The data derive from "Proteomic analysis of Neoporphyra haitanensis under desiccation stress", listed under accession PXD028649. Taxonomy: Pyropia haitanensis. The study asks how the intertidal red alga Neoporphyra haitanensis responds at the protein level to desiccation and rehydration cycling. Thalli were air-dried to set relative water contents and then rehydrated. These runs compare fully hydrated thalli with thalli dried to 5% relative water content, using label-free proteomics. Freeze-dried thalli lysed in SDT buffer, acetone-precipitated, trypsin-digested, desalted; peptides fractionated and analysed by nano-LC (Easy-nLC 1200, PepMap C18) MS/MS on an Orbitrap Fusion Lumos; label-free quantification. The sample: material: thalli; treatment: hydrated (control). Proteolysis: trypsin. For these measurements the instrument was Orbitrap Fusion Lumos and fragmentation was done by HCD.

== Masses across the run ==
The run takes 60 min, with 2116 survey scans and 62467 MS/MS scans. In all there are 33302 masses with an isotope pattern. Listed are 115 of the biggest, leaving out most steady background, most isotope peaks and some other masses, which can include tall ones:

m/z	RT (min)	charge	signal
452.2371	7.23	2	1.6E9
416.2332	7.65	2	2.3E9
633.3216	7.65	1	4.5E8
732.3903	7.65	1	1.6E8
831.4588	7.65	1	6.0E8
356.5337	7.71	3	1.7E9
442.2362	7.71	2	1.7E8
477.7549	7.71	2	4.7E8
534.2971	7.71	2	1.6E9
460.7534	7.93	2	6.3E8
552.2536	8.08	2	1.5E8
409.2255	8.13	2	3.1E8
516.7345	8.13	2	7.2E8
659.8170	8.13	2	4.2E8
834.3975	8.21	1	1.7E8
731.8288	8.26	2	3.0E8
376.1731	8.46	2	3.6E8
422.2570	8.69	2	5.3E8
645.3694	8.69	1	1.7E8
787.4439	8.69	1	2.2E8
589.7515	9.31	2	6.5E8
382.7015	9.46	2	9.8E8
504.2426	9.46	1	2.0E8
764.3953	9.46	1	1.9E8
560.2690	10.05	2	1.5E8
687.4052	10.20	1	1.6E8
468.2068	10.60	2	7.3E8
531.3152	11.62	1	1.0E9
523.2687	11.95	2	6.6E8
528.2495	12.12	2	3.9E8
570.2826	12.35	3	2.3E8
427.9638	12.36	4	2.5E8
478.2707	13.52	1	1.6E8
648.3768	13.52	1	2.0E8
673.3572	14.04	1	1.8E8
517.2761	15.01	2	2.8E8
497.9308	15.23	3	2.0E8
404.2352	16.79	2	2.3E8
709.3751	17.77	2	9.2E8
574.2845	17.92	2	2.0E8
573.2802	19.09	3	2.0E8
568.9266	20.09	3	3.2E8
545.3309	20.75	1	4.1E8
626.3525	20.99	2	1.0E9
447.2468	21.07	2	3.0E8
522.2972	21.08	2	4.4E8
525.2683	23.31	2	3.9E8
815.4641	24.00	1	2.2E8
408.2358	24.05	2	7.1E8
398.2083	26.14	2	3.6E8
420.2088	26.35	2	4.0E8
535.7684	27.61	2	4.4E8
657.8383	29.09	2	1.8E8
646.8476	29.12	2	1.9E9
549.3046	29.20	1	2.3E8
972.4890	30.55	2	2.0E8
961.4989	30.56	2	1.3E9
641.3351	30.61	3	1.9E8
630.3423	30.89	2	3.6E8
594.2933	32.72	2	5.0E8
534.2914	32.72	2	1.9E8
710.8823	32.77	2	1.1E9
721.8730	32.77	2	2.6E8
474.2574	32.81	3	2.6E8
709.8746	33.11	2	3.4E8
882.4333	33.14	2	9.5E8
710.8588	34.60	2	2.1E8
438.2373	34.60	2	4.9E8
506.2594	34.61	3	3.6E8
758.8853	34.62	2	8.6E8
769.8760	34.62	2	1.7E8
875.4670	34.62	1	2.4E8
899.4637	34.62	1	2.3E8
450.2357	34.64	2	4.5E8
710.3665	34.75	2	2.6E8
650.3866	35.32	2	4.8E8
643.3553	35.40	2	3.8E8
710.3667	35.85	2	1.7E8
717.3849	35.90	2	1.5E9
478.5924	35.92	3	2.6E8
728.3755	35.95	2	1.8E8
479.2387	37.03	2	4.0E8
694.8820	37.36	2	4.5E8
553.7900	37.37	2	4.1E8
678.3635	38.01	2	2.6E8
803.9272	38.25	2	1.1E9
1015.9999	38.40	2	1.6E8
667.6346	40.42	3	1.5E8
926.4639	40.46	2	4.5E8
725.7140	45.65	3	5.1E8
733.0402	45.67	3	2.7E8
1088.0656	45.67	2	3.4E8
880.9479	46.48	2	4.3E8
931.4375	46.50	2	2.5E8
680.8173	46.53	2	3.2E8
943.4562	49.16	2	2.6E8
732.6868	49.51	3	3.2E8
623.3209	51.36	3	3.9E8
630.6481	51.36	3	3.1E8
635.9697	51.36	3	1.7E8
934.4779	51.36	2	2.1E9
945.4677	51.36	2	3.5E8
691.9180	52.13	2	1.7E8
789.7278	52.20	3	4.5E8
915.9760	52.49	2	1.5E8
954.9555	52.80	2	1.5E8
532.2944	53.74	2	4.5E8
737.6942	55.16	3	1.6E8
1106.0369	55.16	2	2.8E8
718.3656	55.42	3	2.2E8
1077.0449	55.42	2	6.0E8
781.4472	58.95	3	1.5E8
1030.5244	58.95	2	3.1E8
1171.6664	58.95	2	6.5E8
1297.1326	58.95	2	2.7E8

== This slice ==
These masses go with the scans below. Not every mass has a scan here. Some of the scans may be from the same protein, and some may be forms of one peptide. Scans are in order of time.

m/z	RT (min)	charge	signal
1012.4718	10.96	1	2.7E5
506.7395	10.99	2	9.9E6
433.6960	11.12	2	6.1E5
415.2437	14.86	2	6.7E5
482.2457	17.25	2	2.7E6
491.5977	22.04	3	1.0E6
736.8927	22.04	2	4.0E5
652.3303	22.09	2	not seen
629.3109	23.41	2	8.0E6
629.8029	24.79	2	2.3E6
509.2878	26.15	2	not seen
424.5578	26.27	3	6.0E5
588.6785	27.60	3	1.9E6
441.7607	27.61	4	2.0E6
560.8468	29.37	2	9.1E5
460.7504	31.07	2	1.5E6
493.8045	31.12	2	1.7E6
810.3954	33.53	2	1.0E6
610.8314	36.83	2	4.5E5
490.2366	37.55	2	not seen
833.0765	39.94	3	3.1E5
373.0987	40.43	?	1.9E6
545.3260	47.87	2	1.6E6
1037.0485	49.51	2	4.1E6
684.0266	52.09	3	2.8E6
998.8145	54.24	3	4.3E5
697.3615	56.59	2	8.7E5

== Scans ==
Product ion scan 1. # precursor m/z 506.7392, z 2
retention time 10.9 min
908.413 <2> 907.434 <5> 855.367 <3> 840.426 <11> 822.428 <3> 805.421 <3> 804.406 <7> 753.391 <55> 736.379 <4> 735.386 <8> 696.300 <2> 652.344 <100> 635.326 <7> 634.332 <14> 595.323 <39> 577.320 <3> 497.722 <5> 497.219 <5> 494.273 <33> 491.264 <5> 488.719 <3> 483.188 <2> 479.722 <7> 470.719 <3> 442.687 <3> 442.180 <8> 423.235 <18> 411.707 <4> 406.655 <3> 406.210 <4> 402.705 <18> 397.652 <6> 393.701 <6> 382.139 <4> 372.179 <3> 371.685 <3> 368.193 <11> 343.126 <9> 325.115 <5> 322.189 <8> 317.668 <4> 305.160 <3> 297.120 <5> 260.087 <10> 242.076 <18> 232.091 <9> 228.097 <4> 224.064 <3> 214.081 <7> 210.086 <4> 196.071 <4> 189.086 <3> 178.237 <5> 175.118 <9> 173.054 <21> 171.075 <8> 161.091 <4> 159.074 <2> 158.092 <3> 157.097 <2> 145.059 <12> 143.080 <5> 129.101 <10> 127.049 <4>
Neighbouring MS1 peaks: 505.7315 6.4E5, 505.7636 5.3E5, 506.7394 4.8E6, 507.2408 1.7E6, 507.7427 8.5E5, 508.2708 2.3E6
Candidate sequences:
  DGSTGTATFR: confident, 99%
Fragment matches: 145.059 a(2); 158.092 y(1)-NH3; 161.091 internal-ST-CO; 171.075 internal-ST-H2O; 173.054 b(2); 175.118 y(1); 189.086 internal-ST; 232.091 a(3); 242.076 b(3)-H2O; 260.087 b(3); 305.160 y(2)-NH3; 317.668 y(6)-H2O++; 322.189 y(2); 343.126 b(4)-H2O; 368.193 y(7)-H2O++; 406.210 y(3)-NH3; 411.707 y(8)-H2O++; 423.235 y(3); 494.273 y(4); 595.323 y(5); 634.332 y(6)-H2O; 635.326 y(6)-NH3; 652.344 y(6); 735.386 y(7)-H2O; 753.391 y(7); 840.426 y(8)

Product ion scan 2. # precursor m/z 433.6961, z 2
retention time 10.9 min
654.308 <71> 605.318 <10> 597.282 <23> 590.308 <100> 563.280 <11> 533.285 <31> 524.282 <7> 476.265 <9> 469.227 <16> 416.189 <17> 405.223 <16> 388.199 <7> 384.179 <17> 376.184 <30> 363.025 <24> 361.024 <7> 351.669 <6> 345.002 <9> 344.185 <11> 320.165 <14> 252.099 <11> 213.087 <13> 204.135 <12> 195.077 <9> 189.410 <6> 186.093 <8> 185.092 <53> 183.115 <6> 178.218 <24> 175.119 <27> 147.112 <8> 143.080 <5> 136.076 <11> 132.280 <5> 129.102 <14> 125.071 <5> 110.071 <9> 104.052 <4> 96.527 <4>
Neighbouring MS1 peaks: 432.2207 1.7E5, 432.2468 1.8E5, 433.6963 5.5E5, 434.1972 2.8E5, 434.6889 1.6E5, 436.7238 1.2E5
Candidate sequences:
  DPGGAM(+15.99)FR: confident, 98%
Fragment matches: 104.052 imm M; 175.119 y(1); 185.092 a(2); 186.093 a(2) 13C; 195.077 b(2)-H2O; 213.087 b(2); 252.099 b(3)-H2O; 344.185 y(7)-CH4SO++; 376.184 y(7)++; 405.223 y(3)-CH4SO; 469.227 y(3); 476.265 y(4)-CH4SO; 533.285 y(5)-CH4SO; 590.308 y(6)-CH4SO; 597.282 y(5); 654.308 y(6)

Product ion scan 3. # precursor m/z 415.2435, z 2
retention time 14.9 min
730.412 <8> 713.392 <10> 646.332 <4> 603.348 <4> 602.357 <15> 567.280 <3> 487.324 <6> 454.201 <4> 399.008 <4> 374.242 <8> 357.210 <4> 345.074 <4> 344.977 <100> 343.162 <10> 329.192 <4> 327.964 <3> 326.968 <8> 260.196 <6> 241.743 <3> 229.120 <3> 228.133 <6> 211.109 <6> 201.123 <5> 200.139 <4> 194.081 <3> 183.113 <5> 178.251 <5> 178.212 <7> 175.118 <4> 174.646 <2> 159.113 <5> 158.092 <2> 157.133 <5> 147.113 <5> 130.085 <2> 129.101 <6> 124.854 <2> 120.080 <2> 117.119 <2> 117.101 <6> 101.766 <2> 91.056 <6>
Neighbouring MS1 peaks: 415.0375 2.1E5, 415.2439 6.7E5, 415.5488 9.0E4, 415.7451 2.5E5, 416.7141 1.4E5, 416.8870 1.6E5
Candidate sequences:
  VQDINLK: confident, 99%
Fragment matches: 129.101 y(1)-H2O; 130.085 y(1)-NH3; 147.113 y(1); 200.139 a(2); 211.109 b(2)-NH3; 228.133 b(2); 260.196 y(2); 343.162 b(3); 357.210 y(3)-NH3; 374.242 y(3); 487.324 y(4); 602.357 y(5); 713.392 y(6)-NH3; 730.412 y(6)

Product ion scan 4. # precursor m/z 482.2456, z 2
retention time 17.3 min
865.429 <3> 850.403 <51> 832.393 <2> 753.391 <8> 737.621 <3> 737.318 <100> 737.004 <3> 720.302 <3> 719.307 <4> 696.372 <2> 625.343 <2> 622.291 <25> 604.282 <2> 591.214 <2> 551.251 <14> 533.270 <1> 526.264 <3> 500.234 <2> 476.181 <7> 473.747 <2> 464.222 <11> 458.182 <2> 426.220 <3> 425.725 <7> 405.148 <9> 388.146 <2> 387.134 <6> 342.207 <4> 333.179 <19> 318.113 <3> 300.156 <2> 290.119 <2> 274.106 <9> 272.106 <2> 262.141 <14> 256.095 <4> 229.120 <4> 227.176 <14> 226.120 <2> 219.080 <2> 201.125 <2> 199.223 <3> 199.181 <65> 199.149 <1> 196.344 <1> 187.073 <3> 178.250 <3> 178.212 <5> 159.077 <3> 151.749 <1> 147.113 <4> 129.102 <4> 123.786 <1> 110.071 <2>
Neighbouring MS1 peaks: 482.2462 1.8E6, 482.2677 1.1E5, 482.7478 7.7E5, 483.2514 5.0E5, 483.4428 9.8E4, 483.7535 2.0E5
Candidate sequences:
  ILDASMADK: confident, 99%
Fragment matches: 129.102 y(1)-H2O; 147.113 y(1); 159.077 internal-AS; 187.073 internal-DA; 199.181 a(2); 201.125 internal-LD-CO; 219.080 internal-SM; 227.176 b(2); 229.120 internal-LD; 256.095 internal-DAS-H2O; 262.141 y(2); 272.106 internal-ASM-H2O; 274.106 internal-DAS; 290.119 internal-ASM; 300.156 internal-LDA; 318.113 internal-MAD; 333.179 y(3); 342.207 b(3); 405.148 internal-DASM; 464.222 y(4); 551.251 y(5); 604.282 y(6)-H2O; 622.291 y(6); 719.307 y(7)-H2O; 737.318 y(7); 832.393 y(8)-H2O; 850.403 y(8)

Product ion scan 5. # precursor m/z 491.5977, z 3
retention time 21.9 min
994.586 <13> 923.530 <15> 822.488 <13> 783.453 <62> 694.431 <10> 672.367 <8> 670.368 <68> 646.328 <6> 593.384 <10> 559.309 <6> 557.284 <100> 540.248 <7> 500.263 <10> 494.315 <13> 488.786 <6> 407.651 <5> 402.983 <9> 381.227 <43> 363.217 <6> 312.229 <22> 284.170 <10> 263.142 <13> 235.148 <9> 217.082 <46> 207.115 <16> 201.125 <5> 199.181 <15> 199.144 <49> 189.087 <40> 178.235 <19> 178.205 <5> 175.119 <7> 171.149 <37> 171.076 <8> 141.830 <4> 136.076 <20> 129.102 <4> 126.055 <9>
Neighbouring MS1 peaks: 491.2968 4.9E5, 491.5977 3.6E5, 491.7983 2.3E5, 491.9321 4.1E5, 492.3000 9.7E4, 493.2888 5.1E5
Candidate sequences:
  SEVYATGATVLPHK: confident, 99%
Fragment matches: 129.102 y(1)-H2O; 136.076 imm Y; 189.087 a(2); 217.082 b(2); 284.170 y(2); 363.217 y(3)-H2O; 381.227 y(3); 488.786 y(10)-H2O++; 494.315 y(4); 593.384 y(5); 694.431 y(6); 822.488 y(8); 923.530 y(9); 994.586 y(10)

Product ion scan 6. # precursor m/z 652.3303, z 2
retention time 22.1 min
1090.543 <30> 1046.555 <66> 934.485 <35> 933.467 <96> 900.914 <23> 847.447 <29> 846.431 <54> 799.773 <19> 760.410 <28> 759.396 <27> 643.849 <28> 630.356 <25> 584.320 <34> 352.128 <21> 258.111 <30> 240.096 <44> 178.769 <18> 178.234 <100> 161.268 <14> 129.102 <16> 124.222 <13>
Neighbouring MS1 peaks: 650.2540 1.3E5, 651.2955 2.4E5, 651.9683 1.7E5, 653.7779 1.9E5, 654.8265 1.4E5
Candidate sequences:
  EQLSSEAIEAAR: fairly confident, 90%
Fragment matches: 240.096 b(2)-H2O; 258.111 b(2); 630.356 y(6); 759.396 y(7); 846.431 y(8); 933.467 y(9); 1046.555 y(10)

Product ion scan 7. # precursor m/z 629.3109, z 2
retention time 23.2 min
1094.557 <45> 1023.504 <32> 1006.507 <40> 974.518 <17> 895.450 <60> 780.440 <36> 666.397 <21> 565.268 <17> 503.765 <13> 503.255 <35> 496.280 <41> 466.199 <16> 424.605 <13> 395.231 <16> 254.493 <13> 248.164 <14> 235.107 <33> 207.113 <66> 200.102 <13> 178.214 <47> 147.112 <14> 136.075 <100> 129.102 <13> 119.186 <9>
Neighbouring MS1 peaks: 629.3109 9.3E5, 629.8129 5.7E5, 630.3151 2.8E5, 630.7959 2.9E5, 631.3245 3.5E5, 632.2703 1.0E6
Candidate sequences:
  YAQDNGLTFTK: confident, 99%
Fragment matches: 129.102 y(1)-H2O; 136.075 imm Y; 147.112 y(1); 200.102 internal-AQ; 207.113 a(2); 235.107 b(2); 248.164 y(2); 395.231 y(3); 496.280 y(4); 503.255 y(9)-H2O++; 780.440 y(7); 895.450 y(8); 1023.504 y(9); 1094.557 y(10)

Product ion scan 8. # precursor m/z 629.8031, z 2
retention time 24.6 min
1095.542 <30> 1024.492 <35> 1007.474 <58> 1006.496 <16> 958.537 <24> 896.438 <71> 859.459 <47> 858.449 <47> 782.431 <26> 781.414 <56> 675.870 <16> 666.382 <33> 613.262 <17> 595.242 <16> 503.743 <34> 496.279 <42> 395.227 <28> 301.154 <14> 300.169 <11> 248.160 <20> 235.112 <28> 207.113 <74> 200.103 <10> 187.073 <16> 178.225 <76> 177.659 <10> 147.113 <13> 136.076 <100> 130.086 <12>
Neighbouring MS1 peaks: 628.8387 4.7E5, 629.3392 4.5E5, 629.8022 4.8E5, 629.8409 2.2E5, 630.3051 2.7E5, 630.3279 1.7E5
Compared with scan 7, the neutral mass is about 0.98 Da heavier. Recurring here: that scan's b(2), y(1), y(2), y(3) and y(4). Shifted by that mass: scan 7's y(7) to 781.414, y(8) to 896.438, y(9) to 1024.492, y(10) to 1095.542.
Candidate sequences:
  YAQDN(+0.98)GLTFTK: confident, 99%
Fragment matches: 130.086 y(1)-NH3; 136.076 imm Y; 147.113 y(1); 200.103 internal-AQ; 207.113 a(2); 235.112 b(2); 248.160 y(2); 395.227 y(3); 496.279 y(4); 503.743 y(9)-H2O++; 666.382 y(6); 781.414 y(7); 896.438 y(8); 1006.496 y(9)-H2O; 1007.474 y(9)-NH3; 1024.492 y(9); 1095.542 y(10)

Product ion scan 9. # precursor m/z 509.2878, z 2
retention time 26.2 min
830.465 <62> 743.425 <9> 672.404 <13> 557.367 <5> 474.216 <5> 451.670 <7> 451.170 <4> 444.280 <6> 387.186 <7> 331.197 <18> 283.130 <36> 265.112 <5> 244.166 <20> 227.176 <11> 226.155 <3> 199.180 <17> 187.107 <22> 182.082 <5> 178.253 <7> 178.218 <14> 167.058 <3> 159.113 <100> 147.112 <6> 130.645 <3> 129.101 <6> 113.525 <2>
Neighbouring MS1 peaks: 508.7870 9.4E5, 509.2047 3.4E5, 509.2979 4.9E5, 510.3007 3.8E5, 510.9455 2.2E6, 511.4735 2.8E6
Candidate sequences:
  SVSADILSPK as its M+1 isotope: confident, 99%
Fragment matches: 129.101 y(1)-H2O; 147.112 y(1); 159.113 a(2); 187.107 b(2); 199.180 internal-IL-CO; 226.155 y(2)-H2O; 227.176 internal-IL; 244.166 y(2); 331.197 y(3); 387.186 internal-SADI; 444.280 y(4); 557.367 y(5); 672.404 y(6); 743.425 y(7); 830.465 y(8)

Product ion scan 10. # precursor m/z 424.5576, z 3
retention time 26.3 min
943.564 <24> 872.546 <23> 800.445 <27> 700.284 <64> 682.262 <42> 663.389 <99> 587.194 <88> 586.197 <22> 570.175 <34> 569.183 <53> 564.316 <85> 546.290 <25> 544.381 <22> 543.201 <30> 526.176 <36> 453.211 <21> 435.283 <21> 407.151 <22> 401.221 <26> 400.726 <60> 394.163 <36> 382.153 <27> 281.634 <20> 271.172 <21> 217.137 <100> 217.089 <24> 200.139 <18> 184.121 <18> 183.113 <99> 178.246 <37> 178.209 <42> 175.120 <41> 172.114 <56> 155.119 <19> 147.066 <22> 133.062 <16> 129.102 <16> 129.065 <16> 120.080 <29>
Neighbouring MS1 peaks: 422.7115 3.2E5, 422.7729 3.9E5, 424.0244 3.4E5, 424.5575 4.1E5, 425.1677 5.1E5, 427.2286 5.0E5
Candidate sequences:
  QVDGAHVEFLR as its M+1 isotope: fairly confident, 85%
  something unlisted: doubtful, 15%
Fragment matches: 120.080 imm F; 175.120 y(1); 200.139 a(2); 400.726 y(6)++; 453.211 b(5)-H2O; 564.316 y(4); 663.389 y(5); 800.445 y(6)

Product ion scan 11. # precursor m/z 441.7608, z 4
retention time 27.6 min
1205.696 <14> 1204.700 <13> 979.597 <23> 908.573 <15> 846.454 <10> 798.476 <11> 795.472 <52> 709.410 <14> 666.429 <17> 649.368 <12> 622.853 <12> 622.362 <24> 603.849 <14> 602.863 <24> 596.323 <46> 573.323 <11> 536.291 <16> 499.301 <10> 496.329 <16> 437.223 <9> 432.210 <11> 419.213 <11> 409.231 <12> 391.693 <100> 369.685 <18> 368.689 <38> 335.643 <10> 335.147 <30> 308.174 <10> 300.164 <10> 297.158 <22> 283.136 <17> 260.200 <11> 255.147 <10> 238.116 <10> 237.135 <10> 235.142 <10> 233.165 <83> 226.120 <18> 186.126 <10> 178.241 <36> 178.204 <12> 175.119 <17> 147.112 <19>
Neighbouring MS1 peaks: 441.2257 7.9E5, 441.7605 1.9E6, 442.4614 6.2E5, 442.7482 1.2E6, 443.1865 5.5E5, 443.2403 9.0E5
Candidate sequences:
  FINGKPQAIEAVHVIK: confident, 99%
Fragment matches: 147.112 y(1); 233.165 a(2); 260.200 y(2); 297.158 internal-PQA; 308.174 internal-AVH; 496.329 y(4); 602.863 y(11)++; 666.429 y(6); 795.472 y(7); 908.573 y(8); 979.597 y(9); 1204.700 y(11); 1205.696 y(11) 13C

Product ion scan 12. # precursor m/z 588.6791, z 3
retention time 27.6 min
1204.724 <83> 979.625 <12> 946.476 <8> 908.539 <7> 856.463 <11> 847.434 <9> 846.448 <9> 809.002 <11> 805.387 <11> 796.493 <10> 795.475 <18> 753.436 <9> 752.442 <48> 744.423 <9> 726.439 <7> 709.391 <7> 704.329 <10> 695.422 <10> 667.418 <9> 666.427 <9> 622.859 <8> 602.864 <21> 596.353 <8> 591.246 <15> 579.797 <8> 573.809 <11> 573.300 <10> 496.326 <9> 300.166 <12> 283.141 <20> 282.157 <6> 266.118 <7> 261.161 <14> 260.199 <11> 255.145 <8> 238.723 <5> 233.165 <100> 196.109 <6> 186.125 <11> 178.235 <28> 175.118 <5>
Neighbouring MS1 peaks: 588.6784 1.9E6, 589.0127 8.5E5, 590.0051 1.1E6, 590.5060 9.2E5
Same neutral mass as scan 11, in a different charge state and at about the same time. Shared peaks include scan 11's y(2), y(4), y(6), y(7), y(11) and y(11)++.
Candidate sequences:
  FINGKPQAIEAVHVIK: confident, 99%
Fragment matches: 186.125 internal-GK; 233.165 a(2); 260.199 y(2); 261.161 b(2); 300.166 internal-NGK; 496.326 y(4); 602.864 y(11)++; 666.427 y(6); 695.422 y(13)++; 752.442 y(14)++; 795.475 y(7); 856.463 b(8); 908.539 y(8); 1204.724 y(11)

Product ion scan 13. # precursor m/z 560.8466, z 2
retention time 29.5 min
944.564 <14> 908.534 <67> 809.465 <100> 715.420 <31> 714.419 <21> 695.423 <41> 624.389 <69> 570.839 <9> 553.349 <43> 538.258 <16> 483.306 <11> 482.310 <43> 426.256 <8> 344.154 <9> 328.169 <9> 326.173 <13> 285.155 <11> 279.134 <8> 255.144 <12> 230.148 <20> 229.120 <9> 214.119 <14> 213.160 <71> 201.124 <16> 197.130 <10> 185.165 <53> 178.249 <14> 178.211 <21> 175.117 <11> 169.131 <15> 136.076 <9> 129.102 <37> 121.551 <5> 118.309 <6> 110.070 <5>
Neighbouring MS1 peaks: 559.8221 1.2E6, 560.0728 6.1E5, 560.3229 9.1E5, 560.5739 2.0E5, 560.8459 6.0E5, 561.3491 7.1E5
Candidate sequences:
  VLVNAAAPLPR: confident, 99%
Fragment matches: 175.117 y(1); 185.165 a(2); 213.160 b(2); 214.119 internal-VN; 255.144 y(2)-NH3; 285.155 internal-VNA; 482.310 y(4); 553.349 y(5); 624.389 y(6); 695.423 y(7); 809.465 y(8); 908.534 y(9)

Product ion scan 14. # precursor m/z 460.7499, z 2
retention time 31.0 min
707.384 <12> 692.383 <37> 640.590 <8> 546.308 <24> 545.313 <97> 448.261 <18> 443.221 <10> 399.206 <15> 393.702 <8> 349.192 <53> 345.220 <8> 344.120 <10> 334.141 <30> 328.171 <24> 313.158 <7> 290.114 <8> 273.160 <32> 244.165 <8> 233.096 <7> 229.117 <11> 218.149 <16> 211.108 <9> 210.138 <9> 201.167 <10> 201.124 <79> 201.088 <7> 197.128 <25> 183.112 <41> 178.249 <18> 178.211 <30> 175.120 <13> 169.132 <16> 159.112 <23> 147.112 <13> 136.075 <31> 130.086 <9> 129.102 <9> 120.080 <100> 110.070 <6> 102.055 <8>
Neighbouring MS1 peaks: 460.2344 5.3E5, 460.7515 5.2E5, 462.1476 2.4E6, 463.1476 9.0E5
Candidate sequences:
  EVFPVMAK: fairly confident, 95%
Fragment matches: 102.055 a(1); 120.080 imm F; 129.102 y(1)-H2O; 130.086 y(1)-NH3; 147.112 y(1); 169.132 internal-PV-CO; 197.128 internal-PV; 201.124 a(2); 211.108 b(2)-H2O; 218.149 y(2); 229.117 b(2); 273.160 y(5)++; 328.171 internal-PVM; 349.192 y(3); 399.206 internal-PVMA; 448.261 y(4); 545.313 y(5); 692.383 y(6)

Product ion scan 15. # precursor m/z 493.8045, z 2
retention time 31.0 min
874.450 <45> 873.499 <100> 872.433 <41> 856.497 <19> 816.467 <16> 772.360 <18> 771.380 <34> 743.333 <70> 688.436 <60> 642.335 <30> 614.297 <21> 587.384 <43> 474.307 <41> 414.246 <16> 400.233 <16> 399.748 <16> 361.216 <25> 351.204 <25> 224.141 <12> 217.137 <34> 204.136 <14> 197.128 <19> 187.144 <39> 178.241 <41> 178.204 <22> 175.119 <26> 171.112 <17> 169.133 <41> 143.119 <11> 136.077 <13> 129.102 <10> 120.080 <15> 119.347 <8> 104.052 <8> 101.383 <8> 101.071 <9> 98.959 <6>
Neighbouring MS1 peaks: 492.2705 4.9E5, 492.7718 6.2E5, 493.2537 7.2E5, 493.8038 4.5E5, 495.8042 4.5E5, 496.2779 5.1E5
Candidate sequences:
  IGQTLLSVR: confident, 99%
Fragment matches: 101.071 imm Q; 143.119 a(2); 171.112 b(2); 175.119 y(1); 361.216 y(3); 399.748 y(7)-H2O++; 400.233 y(7)-NH3++; 474.307 y(4); 587.384 y(5); 688.436 y(6); 856.497 y(8)-NH3; 873.499 y(8)

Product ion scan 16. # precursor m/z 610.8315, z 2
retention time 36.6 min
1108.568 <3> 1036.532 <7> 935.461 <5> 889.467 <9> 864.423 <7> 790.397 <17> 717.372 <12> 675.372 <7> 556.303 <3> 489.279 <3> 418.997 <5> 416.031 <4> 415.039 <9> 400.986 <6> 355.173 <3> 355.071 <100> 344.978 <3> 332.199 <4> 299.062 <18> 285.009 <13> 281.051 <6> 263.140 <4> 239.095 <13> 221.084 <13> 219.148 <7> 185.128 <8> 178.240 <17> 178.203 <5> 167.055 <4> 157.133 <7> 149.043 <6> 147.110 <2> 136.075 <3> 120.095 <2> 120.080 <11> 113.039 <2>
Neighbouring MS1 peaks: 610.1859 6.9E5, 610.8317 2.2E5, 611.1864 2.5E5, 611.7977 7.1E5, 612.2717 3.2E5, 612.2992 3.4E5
Candidate sequences:
  LAFVDSVAAAEK: fairly confident, 90%
Fragment matches: 120.080 imm F; 147.110 y(1); 157.133 a(2); 185.128 b(2); 332.199 b(3); 675.372 y(7); 790.397 y(8); 889.467 y(9); 1036.532 y(10)

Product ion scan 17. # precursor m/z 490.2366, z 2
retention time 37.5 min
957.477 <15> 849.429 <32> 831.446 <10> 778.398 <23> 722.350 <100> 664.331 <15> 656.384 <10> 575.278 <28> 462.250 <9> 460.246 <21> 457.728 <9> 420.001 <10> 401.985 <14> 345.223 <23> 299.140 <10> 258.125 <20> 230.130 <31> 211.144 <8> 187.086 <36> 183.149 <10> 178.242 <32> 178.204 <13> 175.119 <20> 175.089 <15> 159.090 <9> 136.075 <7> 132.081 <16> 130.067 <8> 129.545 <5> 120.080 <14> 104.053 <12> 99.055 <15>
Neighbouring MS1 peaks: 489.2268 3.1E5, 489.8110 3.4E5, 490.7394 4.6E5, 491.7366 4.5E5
Candidate sequences:
  AWFDDAVR: confident, 99%
Fragment matches: 120.080 imm F; 159.090 imm W; 175.119 y(1); 230.130 a(2); 258.125 b(2); 345.223 y(3); 460.246 y(4); 575.278 y(5); 722.350 y(6)

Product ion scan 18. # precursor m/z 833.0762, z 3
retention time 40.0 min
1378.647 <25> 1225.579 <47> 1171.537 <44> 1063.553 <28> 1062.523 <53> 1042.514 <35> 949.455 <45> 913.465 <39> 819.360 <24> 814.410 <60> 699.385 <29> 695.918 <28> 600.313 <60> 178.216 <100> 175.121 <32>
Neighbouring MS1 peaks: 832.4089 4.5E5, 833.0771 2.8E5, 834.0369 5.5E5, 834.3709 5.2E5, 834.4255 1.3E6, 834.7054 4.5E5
Candidate sequences: unidentified

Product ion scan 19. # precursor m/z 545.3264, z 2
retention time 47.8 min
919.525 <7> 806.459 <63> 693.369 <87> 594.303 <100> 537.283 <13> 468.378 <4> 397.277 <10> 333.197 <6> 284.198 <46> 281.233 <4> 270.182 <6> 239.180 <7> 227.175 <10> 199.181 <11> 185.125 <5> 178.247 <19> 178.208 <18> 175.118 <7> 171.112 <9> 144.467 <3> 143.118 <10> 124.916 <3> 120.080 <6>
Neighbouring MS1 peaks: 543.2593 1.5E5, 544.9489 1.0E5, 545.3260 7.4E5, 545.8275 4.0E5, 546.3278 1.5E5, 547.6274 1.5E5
Candidate sequences:
  GLILVGGFGTR: confident, 99%
Fragment matches: 120.080 imm F; 143.118 a(2); 171.112 b(2); 175.118 y(1); 199.181 internal-LI-CO; 227.175 internal-LI; 270.182 internal-LVG; 284.198 b(3); 397.277 b(4); 537.283 y(5); 594.303 y(6); 693.369 y(7); 806.459 y(8); 919.525 y(9)

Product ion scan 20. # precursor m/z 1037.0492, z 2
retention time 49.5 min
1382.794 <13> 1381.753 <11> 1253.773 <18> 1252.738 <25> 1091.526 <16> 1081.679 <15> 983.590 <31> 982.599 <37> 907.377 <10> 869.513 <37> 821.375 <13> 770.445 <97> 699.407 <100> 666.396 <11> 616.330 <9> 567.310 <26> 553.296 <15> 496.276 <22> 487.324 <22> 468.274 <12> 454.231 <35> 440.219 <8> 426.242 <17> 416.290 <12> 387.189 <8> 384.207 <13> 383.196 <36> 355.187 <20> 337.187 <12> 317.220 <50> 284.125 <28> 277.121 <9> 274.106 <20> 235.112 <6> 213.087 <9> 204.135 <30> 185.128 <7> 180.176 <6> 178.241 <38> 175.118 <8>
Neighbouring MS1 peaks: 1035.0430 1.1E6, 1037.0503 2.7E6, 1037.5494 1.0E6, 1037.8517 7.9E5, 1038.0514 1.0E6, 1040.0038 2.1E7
Candidate sequences:
  LASGESFEGNVLVAPDAVIGK: confident, 99%
Fragment matches: 185.128 b(2); 204.135 y(2); 213.087 internal-PD; 274.106 internal-SGE; 277.121 internal-FE; 284.125 internal-APD; 317.220 y(3); 383.196 internal-VAPD; 416.290 y(4); 440.219 b(5)-H2O; 487.324 y(5); 496.276 internal-PDAVI; 699.407 y(7); 770.445 y(8); 821.375 b(8); 869.513 y(9); 982.599 y(10); 1081.679 y(11); 1091.526 b(11); 1252.738 y(13); 1381.753 y(14)

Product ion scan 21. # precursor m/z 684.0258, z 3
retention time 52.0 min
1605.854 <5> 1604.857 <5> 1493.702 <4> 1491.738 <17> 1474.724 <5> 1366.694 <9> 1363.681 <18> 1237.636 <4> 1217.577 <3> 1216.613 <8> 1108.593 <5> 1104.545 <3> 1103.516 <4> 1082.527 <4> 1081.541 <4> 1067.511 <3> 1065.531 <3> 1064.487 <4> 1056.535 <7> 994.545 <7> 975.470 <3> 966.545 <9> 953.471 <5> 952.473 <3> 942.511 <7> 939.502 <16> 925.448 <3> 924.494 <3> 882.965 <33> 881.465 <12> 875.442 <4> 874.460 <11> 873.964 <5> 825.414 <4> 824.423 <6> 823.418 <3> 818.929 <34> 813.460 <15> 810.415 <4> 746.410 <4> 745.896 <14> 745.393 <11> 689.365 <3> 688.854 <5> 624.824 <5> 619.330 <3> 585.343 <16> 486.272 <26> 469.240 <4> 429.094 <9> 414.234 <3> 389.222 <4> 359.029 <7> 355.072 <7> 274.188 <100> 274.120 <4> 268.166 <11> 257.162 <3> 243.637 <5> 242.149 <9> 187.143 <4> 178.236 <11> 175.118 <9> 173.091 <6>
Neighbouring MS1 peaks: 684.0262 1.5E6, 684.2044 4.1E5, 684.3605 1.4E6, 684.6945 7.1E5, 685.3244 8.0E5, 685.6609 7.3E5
Candidate sequences: not identified

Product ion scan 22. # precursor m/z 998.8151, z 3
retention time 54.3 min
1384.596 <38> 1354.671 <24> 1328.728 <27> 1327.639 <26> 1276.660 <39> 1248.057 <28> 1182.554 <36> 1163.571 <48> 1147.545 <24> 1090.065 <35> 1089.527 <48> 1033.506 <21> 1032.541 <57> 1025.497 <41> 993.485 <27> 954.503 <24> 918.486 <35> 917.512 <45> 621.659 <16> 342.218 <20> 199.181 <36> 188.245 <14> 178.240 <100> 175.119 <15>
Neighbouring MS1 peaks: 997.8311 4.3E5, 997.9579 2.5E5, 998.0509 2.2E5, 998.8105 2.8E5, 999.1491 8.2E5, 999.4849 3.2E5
Candidate sequences:
  ILDASMADKGEITGMYLMDTEGQIITR with a sodium ion in place of a proton (+21.982 Da) (unlocalised): tentative, 40%
  something unlisted: tentative, 60%
Fragment matches: 175.119 y(1); 199.181 a(2); 917.512 y(8); 1025.497 y(18)++; 1032.541 y(9); 1089.527 y(19)++; 1163.571 y(10); 1182.554 y(21)++; 1276.660 y(11)

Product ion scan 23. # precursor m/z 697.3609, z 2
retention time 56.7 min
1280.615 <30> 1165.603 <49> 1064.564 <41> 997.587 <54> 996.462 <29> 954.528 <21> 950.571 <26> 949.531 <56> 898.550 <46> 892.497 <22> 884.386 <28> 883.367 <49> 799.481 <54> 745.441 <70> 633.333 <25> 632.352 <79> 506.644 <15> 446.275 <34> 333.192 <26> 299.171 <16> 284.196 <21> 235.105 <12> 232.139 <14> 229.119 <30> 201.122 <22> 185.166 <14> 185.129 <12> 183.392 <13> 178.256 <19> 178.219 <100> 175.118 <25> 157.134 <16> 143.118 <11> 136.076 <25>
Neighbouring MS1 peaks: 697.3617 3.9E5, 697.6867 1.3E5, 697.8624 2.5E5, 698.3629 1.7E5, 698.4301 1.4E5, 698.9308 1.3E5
Candidate sequences:
  LDTDGFLWITGR: confident, 99%
Fragment matches: 175.118 y(1); 201.122 a(2); 229.119 b(2); 232.139 y(2); 333.192 y(3); 446.275 y(4); 632.352 y(5); 745.441 y(6); 892.497 y(7); 949.531 y(8); 1064.564 y(9); 1165.603 y(10); 1280.615 y(11)

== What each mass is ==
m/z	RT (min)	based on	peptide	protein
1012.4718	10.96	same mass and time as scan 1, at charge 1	DGSTGTATFR	psb28
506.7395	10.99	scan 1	DGSTGTATFR	psb28
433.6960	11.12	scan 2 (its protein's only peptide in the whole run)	DPGGAM(+15.99)FR	Uncharacterized protein (A0ACC3C4A1) (rests on one peptide)
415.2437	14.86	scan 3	VQDINLK	Uncharacterized protein (A0ACC3C270)
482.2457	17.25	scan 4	ILDASMADK	psb28
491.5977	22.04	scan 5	SEVYATGATVLPHK	Uncharacterized protein (A0ACC3C486)
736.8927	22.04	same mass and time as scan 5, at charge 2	SEVYATGATVLPHK	Uncharacterized protein (A0ACC3C486)
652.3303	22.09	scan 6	EQLSSEAIEAAR	Uncharacterized protein (A0ACC3BPA3)
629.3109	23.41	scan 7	YAQDNGLTFTK	psb28
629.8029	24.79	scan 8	YAQDN(+0.98)GLTFTK	psb28
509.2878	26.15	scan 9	SVSADILSPK as its M+1 isotope	Uncharacterized protein (A0ACC3C486)
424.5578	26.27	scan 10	QVDGAHVEFLR as its M+1 isotope	Uncharacterized protein (A0ACC3C270)
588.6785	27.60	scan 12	FINGKPQAIEAVHVIK	psb28
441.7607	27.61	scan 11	FINGKPQAIEAVHVIK	psb28
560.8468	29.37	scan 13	VLVNAAAPLPR	Uncharacterized protein (A0ACC3C984)
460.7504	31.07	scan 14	EVFPVMAK	Uncharacterized protein (A0ACC3C486)
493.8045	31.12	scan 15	IGQTLLSVR	Uncharacterized protein (A0ACC3BPA3)
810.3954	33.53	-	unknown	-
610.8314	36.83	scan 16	LAFVDSVAAAEK	Uncharacterized protein (A0ACC3C984)
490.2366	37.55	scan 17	AWFDDAVR	Uncharacterized protein (A0ACC3BN28)
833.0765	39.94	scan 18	unknown	-
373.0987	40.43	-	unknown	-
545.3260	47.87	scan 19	GLILVGGFGTR	Uncharacterized protein (A0ACC3C486)
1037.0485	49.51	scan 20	LASGESFEGNVLVAPDAVIGK	Uncharacterized protein (A0ACC3C486)
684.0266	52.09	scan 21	unknown	-
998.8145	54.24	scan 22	ILDASMADKGEITGMYLMDTEGQIITR plus a sodium ion in place of a proton (+21.982 Da), site not determined (only a guess)	psb28, if the peptide is right
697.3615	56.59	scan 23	LDTDGFLWITGR	Uncharacterized protein (A0ACC3C984)

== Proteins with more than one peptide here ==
- Scans 1, 4, 7, 8, 11 and 12: 4 peptides of Photosystem II reaction center Psb28 protein (psb28, Q1XDE0, Pyropia yezoensis). These scans cover residues 25-34, 40-48, 72-87 and 102-112 of its 115 residues. Scan 22 may belong here too.
- Scans 3 and 10: 2 peptides of Uncharacterized protein (I4F81_006604, A0ACC3C270, Pyropia yezoensis). These scans cover residues 193-199 and 283-293 of its 473 residues.
- Scans 5, 9, 14, 19 and 20: 5 peptides of Uncharacterized protein (I4F81_007664, A0ACC3C486, Pyropia yezoensis). These scans cover residues 3-13, 194-201, 242-262 and 332-355 of its 358 residues.
- Scans 6 and 15: 2 peptides of Uncharacterized protein (I4F81_001929, A0ACC3BPA3, Pyropia yezoensis). These scans cover residues 221-232 and 294-302 of its 371 residues.
- Scans 13, 16 and 23: 3 peptides of Uncharacterized protein (I4F81_008848, A0ACC3C984, Pyropia yezoensis). These scans cover residues 137-148, 396-406 and 516-527 of its 671 residues.